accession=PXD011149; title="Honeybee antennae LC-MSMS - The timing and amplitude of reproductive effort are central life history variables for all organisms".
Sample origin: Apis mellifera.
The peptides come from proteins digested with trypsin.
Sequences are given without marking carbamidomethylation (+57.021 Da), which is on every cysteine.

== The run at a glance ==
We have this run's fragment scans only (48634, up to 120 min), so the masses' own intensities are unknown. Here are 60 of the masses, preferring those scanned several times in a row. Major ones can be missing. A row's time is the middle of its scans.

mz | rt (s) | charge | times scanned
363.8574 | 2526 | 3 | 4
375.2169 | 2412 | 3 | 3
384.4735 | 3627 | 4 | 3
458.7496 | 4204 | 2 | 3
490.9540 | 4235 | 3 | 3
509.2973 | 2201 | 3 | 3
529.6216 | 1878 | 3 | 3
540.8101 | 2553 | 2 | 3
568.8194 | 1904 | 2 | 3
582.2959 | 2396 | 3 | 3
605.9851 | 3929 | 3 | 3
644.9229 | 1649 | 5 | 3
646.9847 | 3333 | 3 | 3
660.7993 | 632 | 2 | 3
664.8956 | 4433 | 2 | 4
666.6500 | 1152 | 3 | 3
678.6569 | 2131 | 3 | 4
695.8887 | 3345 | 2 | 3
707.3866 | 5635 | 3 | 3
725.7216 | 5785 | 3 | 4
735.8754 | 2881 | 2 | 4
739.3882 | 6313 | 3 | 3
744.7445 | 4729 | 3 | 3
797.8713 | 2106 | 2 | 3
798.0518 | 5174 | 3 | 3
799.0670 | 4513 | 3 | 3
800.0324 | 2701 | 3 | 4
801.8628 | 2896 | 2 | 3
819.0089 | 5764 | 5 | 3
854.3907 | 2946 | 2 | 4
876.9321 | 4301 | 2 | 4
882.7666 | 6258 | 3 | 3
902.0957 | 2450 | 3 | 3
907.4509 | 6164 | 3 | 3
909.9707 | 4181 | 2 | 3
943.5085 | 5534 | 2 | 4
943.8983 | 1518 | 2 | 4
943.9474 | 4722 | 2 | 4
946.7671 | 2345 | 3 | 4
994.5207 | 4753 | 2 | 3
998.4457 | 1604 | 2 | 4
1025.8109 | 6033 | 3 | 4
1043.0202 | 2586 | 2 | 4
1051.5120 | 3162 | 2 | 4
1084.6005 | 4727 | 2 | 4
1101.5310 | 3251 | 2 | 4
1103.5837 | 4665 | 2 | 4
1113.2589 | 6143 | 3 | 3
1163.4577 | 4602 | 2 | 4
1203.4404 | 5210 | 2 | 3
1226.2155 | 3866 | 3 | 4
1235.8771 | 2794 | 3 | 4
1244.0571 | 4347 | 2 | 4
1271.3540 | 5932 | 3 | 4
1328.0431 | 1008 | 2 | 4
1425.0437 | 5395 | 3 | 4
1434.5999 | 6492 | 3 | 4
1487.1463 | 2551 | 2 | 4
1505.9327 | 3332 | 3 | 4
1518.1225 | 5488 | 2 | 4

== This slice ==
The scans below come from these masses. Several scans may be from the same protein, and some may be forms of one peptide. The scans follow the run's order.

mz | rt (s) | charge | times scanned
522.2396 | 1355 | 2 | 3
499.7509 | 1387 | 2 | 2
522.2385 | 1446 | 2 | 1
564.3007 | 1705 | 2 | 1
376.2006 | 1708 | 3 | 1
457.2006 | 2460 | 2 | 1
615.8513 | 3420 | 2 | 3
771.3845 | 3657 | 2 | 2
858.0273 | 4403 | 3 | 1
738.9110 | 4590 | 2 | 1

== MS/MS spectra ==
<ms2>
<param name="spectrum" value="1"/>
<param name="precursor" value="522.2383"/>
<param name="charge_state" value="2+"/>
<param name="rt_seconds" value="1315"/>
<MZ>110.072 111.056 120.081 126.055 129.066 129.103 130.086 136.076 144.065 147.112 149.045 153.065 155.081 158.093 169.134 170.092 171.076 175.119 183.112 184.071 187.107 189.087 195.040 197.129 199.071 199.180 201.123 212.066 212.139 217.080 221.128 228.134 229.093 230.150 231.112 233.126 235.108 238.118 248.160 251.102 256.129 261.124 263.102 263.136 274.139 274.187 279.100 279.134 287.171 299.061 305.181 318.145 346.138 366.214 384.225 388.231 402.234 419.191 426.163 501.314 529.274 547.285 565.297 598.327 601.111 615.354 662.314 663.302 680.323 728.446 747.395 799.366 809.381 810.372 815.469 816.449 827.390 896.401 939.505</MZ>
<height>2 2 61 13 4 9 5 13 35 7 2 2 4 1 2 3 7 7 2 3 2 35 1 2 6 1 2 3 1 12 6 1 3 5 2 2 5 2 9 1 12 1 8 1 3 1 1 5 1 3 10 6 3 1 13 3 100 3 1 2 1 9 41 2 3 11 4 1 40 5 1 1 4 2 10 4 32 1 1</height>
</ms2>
Fragment assignments: F immonium 120.08; y_1-H2O 129.10; y_1-NH3 130.09; Y immonium 136.08; y_1 147.11; int. PG 155.08; a_2 189.09; b_2-H2O 199.07; b_2 217.08; y_2-H2O 230.15; int. YP-CO 233.13; int. FD-CO 235.11; int. PGT-H2O 238.12; y_2 248.16; int. PGT 256.13; int. YP 261.12; int. FD 263.10; y_3-H2O 287.17; y_3 305.18; int. YPG 318.15; b_3-H2O 346.14; y_4-H2O 384.23; y_4 402.23; int. YPGT 419.19; int. FDY 426.16; y_5-H2O 547.29; y_5 565.30; y_6-H2O 662.31; y_6-NH3 663.30; y_6 680.32; y_7-H2O 809.38; y_7-NH3 810.37; y_7 827.39
Call: DTFDYPGTK
Confidence in the match: 0.99

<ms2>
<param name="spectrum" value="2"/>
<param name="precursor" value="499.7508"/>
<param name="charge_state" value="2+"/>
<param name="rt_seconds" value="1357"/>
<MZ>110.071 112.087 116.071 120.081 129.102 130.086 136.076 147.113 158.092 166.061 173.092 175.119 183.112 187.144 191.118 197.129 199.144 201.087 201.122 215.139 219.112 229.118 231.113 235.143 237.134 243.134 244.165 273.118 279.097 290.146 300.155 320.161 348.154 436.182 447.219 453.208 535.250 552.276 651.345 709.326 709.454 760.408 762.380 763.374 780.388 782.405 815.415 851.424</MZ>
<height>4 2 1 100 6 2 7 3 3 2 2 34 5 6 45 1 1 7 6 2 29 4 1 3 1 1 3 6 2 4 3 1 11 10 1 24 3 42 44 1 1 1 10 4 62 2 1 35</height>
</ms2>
Fragment assignments: R-NH3 immonium 112.09; F immonium 120.08; Y immonium 136.08; y_1-NH3 158.09; int. AE-CO 173.09; y_1 175.12; a_2 191.12; int. VV 199.14; int. AE 201.09; int. EV-CO 201.12; b_2 219.11; int. EV 229.12; y_2-NH3 273.12; int. YD 279.10; y_2 290.15; int. AEV 300.16; a_3 320.16; b_3 348.15; y_3-NH3 436.18; b_4 447.22; y_3 453.21; y_4-NH3 535.25; y_4 552.28; y_5 651.35; y_6-H2O 762.38; y_6 780.39; y_7 851.42
Call: FAEVVYDR
Confidence in the match: 0.99

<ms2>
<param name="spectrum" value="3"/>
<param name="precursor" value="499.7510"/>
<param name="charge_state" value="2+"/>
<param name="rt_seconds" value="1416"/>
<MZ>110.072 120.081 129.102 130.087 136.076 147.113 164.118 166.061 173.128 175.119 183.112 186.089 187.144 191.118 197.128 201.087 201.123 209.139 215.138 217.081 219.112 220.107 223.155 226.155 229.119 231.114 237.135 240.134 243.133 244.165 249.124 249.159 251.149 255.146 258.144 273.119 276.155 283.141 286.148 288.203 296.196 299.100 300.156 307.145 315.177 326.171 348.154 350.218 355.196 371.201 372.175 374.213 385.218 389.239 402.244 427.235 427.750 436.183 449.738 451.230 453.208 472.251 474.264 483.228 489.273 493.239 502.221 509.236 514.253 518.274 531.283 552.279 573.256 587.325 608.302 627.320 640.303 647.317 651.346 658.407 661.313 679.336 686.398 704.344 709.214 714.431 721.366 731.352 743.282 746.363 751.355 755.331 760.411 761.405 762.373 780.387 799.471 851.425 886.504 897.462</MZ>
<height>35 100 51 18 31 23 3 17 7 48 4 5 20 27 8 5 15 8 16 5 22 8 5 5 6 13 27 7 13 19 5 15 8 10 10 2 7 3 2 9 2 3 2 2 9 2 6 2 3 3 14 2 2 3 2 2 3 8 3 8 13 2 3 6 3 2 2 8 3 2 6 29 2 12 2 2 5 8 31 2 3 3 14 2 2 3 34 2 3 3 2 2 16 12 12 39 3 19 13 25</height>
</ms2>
The same precursor as scan 2. The peaks in common include that scan's b_2, b_3, y_1, y_3, y_4, y_5, y_6 and y_7.
Fragment assignments: F immonium 120.08; Y immonium 136.08; y_1 175.12; a_2 191.12; b_2 219.11; y_2-NH3 273.12; int. AEV 300.16; b_3 348.15; y_3-NH3 436.18; y_3 453.21; y_4 552.28; y_5 651.35; y_6-H2O 762.37; y_6 780.39; y_7 851.43
Call: FAEVVYDR
Confidence in the match: 0.99
Looks chimeric with: VHLEELEK/2 at m/z 498.77, with y_1 147.11; b_2 237.14; y_2 276.16; b_3 350.22; y_3 389.24; b_5 608.30; y_6 760.41; y_7 897.46

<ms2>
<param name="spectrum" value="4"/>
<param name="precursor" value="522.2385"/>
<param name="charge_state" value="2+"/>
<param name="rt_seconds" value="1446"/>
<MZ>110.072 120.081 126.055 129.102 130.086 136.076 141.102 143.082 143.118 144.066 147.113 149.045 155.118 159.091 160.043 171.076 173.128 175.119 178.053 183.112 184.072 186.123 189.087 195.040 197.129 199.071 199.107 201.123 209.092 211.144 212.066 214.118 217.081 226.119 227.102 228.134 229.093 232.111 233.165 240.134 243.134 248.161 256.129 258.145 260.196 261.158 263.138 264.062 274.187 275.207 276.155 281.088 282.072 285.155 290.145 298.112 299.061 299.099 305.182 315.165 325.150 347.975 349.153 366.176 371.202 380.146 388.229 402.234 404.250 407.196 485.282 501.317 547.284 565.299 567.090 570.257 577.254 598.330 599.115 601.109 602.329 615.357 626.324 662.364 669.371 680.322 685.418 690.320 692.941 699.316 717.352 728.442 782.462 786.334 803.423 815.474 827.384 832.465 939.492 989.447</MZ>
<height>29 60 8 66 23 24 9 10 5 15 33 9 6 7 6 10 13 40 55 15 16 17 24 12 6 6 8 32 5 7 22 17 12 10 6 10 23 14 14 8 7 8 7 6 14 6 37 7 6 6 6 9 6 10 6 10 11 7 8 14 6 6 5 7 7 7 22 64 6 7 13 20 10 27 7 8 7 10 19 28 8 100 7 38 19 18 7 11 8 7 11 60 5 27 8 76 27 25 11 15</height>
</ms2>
The same precursor as scan 1, but 2 min later. Recurring here: scan 1's b_2, y_1, y_2, y_3, y_4, y_5, y_6 and y_7.
Fragment assignments: F immonium 120.08; y_1-H2O 129.10; y_1-NH3 130.09; Y immonium 136.08; y_1 147.11; a_2 189.09; b_2-H2O 199.07; b_2 217.08; y_2 248.16; int. PGT 256.13; y_3 305.18; y_4 402.23; y_5-H2O 547.28; y_5 565.30; y_6 680.32; y_7 827.38
Call: DTFDYPGTK
Confidence in the match: 0.99

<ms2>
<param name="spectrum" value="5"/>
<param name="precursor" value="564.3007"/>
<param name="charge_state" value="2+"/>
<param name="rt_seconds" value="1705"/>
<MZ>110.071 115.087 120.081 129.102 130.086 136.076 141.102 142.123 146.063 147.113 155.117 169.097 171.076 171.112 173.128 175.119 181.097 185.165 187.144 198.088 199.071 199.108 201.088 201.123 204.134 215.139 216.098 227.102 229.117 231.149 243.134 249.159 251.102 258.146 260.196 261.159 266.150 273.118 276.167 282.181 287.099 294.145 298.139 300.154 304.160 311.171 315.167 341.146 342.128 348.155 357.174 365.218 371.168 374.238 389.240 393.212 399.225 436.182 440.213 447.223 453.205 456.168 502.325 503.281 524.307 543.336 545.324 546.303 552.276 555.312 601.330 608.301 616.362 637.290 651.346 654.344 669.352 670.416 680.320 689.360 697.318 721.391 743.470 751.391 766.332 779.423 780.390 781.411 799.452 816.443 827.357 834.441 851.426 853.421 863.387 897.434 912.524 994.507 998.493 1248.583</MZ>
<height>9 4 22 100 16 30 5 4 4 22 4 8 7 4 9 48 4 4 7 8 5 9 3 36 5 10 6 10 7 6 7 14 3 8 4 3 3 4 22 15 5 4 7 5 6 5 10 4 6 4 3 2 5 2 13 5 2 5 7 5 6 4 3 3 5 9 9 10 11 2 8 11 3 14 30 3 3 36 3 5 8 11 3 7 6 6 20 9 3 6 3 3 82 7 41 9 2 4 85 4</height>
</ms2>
Fragment assignments: F immonium 120.08; Y immonium 136.08; y_1 175.12; y_2-NH3 273.12; b_2 276.17; int. AEV 300.15; int. FAE 348.16; int. AEVV 399.23; y_3-NH3 436.18; int. FAEV 447.22; y_3 453.21; y_4 552.28; y_5 651.35; y_6 780.39; y_7 851.43; y_8 998.49
Call: KFAEVVYDR isolated at M+1
Confidence in the match: 0.99

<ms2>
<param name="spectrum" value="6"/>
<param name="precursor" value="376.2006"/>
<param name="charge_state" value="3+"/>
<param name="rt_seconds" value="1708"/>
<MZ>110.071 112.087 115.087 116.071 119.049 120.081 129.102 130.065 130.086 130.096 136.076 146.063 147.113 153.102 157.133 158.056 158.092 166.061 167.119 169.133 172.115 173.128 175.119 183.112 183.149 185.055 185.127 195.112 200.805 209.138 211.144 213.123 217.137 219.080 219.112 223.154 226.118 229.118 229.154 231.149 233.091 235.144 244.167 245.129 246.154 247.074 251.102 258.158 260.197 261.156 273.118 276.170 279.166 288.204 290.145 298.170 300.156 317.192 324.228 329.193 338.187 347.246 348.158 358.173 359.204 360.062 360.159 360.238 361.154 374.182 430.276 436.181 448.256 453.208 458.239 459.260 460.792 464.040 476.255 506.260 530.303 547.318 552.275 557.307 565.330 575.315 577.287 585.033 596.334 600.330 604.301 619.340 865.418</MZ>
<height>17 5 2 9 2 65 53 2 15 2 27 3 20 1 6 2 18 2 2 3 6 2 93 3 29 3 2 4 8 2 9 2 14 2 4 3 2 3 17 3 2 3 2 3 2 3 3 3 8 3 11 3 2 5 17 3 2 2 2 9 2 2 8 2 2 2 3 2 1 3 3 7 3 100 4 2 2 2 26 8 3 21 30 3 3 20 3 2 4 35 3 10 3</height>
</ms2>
Against scan 3, this peptide measures about 128.09 Da heavier. Shared peaks include scan 3's y_1, y_3 and y_4. Shifted by that mass: that scan's b_3 to 476.26 (b_4 here).
Fragment assignments: R-NH3 immonium 112.09; F immonium 120.08; Y immonium 136.08; y_1-NH3 158.09; y_1 175.12; int. FA 219.11; int. EV 229.12; b_2-H2O 258.16; y_2-NH3 273.12; b_2 276.17; y_2 290.15; int. AEV 300.16; b_3-H2O 329.19; int. FAE 348.16; y_3-NH3 436.18; a_4 448.26; y_3 453.21; b_4-H2O 458.24; b_4 476.26; y_4 552.28; b_5-H2O 557.31; b_5 575.32
Call: KFAEVVYDR
Confidence in the match: 0.99

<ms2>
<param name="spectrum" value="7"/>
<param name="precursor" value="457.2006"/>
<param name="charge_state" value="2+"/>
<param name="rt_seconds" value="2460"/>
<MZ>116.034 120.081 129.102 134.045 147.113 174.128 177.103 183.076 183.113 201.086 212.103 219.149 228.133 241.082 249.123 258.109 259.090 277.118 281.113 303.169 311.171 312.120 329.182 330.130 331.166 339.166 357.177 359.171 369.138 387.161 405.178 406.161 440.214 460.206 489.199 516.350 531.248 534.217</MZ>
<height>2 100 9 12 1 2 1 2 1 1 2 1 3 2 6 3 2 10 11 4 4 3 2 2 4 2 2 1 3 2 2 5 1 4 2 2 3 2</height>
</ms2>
Fragment assignments: y_1-H2O 116.03; F immonium 120.08; y_1 134.05; int. EA-H2O 183.08; int. EA 201.09; int. AGV 228.13; int. EE-H2O 241.08; a_2 249.12; int. EAG 258.11; int. EE 259.09; b_2 277.12; y_2 281.11; int. EEA-H2O 312.12; int. EEA 330.13; int. EAGV 357.18; b_3 406.16; b_5 534.22
Call: FEEAGVFD
Confidence in the match: 0.70

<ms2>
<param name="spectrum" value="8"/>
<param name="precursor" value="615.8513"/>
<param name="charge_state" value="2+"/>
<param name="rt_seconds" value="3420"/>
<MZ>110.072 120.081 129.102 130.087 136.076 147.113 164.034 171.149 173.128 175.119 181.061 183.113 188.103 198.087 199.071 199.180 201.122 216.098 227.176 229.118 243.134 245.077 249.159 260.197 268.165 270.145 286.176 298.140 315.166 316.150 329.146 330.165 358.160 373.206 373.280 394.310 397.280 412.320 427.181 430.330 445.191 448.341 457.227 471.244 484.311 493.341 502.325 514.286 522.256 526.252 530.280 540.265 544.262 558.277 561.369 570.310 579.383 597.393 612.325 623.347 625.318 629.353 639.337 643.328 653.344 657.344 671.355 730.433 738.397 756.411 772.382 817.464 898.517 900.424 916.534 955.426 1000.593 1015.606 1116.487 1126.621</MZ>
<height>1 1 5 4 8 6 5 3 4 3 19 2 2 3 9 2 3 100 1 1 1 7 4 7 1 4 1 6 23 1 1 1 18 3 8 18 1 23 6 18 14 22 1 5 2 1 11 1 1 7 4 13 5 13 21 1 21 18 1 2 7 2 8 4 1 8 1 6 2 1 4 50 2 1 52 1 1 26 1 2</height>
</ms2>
Fragment assignments: y_1-H2O 129.10; y_1-NH3 130.09; y_1 147.11; int. SI-CO 173.13; int. SI-H2O 183.11; a_2 188.10; b_2-H2O 198.09; b_2-NH3 199.07; int. LI-CO 199.18; int. SI 201.12; b_2 216.10; int. LI 227.18; int. ID 229.12; int. EL 243.13; int. DE 245.08; y_2 260.20; int. VVS-H2O 268.17; int. VVS 286.18; b_3-NH3 298.14; b_3 315.17; int. SID 316.15; int. IDE 358.16; y_3 373.28; int. SIDE 445.19; int. IDEL 471.24; y_4-H2O 484.31; y_4 502.33; y_6 730.43; y_7 817.46; y_8-H2O 898.52; y_8 916.53; y_9 1015.61
Call: SQVVSIDELIK
Confidence in the match: 0.99

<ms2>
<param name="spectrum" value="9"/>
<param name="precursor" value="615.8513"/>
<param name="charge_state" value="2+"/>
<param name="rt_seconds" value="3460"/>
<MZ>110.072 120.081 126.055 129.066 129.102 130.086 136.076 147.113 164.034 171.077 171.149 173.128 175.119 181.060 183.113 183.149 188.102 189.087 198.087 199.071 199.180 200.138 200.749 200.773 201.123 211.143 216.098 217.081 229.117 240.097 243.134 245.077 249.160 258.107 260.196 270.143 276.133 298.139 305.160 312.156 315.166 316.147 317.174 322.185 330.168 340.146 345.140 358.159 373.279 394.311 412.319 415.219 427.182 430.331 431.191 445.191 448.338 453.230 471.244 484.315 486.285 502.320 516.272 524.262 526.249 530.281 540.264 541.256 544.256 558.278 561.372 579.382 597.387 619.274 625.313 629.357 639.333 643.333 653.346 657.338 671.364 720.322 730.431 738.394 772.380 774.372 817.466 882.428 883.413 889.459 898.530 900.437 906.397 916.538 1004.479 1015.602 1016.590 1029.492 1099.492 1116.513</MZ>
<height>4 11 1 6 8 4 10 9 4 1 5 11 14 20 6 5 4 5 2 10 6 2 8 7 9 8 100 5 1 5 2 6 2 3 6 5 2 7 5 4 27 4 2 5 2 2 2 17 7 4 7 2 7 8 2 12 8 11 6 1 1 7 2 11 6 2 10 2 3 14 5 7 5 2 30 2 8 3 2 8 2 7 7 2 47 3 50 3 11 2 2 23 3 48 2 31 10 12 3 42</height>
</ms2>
Same precursor as scan 8. Shared peaks include scan 8's y_1, y_2, y_3, y_4, y_6, y_7, y_8 and y_9.
Fragment assignments: y_1-H2O 129.10; y_1-NH3 130.09; y_1 147.11; a_2 188.10; b_2-H2O 198.09; b_2-NH3 199.07; b_2 216.10; y_2 260.20; b_3-NH3 298.14; b_3 315.17; int. SID 316.15; int. IDE 358.16; y_3 373.28; int. VSID 415.22; int. SIDE 445.19; int. IDEL 471.24; y_4-H2O 484.32; y_4 502.32; y_6 730.43; y_7 817.47; y_8-H2O 898.53; y_8 916.54; y_9 1015.60
Call: SQVVSIDELIK
Confidence in the match: 0.99

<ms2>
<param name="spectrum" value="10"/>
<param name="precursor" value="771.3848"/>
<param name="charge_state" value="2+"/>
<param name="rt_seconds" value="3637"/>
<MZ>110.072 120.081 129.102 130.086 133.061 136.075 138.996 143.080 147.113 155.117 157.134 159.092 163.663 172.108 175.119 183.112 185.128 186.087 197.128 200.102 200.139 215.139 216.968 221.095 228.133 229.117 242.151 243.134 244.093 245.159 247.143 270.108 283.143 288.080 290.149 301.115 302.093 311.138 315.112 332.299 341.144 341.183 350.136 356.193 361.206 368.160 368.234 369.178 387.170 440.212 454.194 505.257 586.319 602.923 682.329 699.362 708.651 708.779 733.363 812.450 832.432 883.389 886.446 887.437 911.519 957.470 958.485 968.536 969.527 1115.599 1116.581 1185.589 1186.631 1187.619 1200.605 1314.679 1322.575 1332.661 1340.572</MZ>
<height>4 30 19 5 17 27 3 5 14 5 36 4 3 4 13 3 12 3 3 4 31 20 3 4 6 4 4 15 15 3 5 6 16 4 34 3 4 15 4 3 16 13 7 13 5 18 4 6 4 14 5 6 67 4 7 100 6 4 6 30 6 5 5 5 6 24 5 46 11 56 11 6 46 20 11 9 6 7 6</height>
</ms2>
Fragment assignments: y_1-H2O 129.10; y_1-NH3 130.09; y_1 147.11; a_2 157.13; W immonium 159.09; b_2 185.13; b_3 242.15; y_3 361.21; b_5-H2O 454.19; y_5 586.32; y_7 886.45; y_8 957.47; y_10 1185.59
Call: ALGDDLANWPQDVK
Confidence in the match: 0.99
Looks chimeric with: NIQAFGVIPGCPIR/2 at m/z 771.42, with y_1 175.12; b_2 228.13; b_3 356.19; y_6 699.36; y_7 812.45; y_8 911.52; y_9 968.54; y_10 1115.60

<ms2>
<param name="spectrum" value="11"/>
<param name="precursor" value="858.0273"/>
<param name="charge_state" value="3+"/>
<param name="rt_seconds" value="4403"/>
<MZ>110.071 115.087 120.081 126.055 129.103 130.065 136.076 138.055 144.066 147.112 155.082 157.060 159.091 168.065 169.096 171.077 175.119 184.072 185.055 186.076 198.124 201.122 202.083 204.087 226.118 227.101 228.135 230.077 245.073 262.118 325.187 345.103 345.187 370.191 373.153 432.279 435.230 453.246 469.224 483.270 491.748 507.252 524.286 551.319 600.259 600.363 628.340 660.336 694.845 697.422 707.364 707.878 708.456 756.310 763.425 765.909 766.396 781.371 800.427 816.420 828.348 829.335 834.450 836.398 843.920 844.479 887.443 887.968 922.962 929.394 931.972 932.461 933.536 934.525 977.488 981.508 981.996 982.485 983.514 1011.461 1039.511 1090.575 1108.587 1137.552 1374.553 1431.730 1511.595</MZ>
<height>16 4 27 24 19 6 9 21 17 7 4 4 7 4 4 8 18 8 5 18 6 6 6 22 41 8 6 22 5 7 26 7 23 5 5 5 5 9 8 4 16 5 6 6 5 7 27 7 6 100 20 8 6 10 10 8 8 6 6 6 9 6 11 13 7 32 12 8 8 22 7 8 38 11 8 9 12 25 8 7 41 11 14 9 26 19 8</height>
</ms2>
Fragment assignments: H immonium 110.07; F immonium 120.08; Y immonium 136.08; W immonium 159.09; y_1 175.12; a_2 202.08; b_2 230.08; b_3 345.10; y_3 469.22; y_4 600.26; y_12 2+ 756.31; y_6 828.35; y_7 929.39; y_11 1374.55
Call: NDDEFNVINHGDSWTNNMMYR
Confidence in the match: 0.90

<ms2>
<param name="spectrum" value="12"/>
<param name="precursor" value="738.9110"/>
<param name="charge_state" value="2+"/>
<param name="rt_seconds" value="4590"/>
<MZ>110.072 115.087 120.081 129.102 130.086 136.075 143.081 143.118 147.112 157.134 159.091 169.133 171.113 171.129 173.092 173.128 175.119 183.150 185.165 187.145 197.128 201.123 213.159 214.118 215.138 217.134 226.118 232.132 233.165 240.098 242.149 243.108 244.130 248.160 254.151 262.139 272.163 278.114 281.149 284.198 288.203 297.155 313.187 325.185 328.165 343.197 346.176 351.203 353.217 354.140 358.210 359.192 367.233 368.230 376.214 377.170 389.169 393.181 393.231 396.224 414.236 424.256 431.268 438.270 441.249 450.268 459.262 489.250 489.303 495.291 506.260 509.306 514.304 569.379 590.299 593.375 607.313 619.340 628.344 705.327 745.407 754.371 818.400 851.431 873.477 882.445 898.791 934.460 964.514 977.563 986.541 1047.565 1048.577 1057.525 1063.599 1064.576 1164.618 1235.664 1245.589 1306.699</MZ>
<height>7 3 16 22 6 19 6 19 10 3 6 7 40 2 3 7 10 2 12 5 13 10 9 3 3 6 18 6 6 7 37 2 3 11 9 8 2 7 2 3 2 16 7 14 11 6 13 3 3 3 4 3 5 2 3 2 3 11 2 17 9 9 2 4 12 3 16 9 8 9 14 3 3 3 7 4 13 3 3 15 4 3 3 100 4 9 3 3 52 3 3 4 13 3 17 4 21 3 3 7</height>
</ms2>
Fragment assignments: int. AA-CO 115.09; F immonium 120.08; y_1-H2O 129.10; y_1-NH3 130.09; int. AA 143.08; a_2 143.12; y_1 147.11; b_2 171.11; int. AT 173.09; int. TV-CO 173.13; int. VL-CO 185.17; int. TL-CO 187.15; int. TL-H2O 197.13; int. TV 201.12; int. VL 213.16; int. AAA 214.12; int. TL 215.14; b_3 242.15; y_2-H2O 244.13; y_2 262.14; b_4 313.19; int. PFT-H2O 328.17; int. AATV 343.20; int. PFT 346.18; int. LPF 358.21; y_3 393.18; b_5-H2O 396.22; b_5 414.24; int. LPFT 459.26; b_6-H2O 495.29; y_4 506.26; int. PFTLM 590.30; y_5 607.31; int. PFTLMD 705.33; y_6 754.37; y_7 851.43; y_8 964.51; y_9 1063.60; y_10 1164.62; y_11 1235.66; y_12 1306.70
Call: VAAATVLPFTLMDK
Confidence in the match: 0.99

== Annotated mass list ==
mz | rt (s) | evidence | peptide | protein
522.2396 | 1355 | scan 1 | DTFDYPGTK | Uncharacterized protein LOC408421 (A0A7M7RBU2)
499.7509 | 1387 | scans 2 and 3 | FAEVVYDR | Uncharacterized protein LOC408421 (A0A7M7RBU2)
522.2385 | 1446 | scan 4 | DTFDYPGTK | Uncharacterized protein LOC408421 (A0A7M7RBU2)
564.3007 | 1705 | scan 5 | KFAEVVYDR isolated at M+1 | Uncharacterized protein LOC408421 (A0A7M7RBU2)
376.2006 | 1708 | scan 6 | KFAEVVYDR | Uncharacterized protein LOC408421 (A0A7M7RBU2)
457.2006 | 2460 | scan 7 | FEEAGVFD (uncertain) | Uncharacterized protein LOC408421 (A0A7M7RBU2), if the peptide is right
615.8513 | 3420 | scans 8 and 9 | SQVVSIDELIK | Uncharacterized protein LOC408421 (A0A7M7RBU2)
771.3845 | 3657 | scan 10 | ALGDDLANWPQDVK | Uncharacterized protein LOC408421 (A0A7M7RBU2)
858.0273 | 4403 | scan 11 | NDDEFNVINHGDSWTNNMMYR | Uncharacterized protein LOC408421 (A0A7M7RBU2)
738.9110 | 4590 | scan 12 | VAAATVLPFTLMDK | Uncharacterized protein LOC408421 (A0A7M7RBU2)

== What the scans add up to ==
- Scans 1, 2, 3, 4, 5, 6, 8, 9, 10, 11 and 12: 7 peptides of Uncharacterized protein LOC408421 (408421, A0A7M7RBU2). These scans cover residues 203-216, 224-232, 240-260, 344-368 and 371-379 of its 401 residues. Scan 7 may belong here too.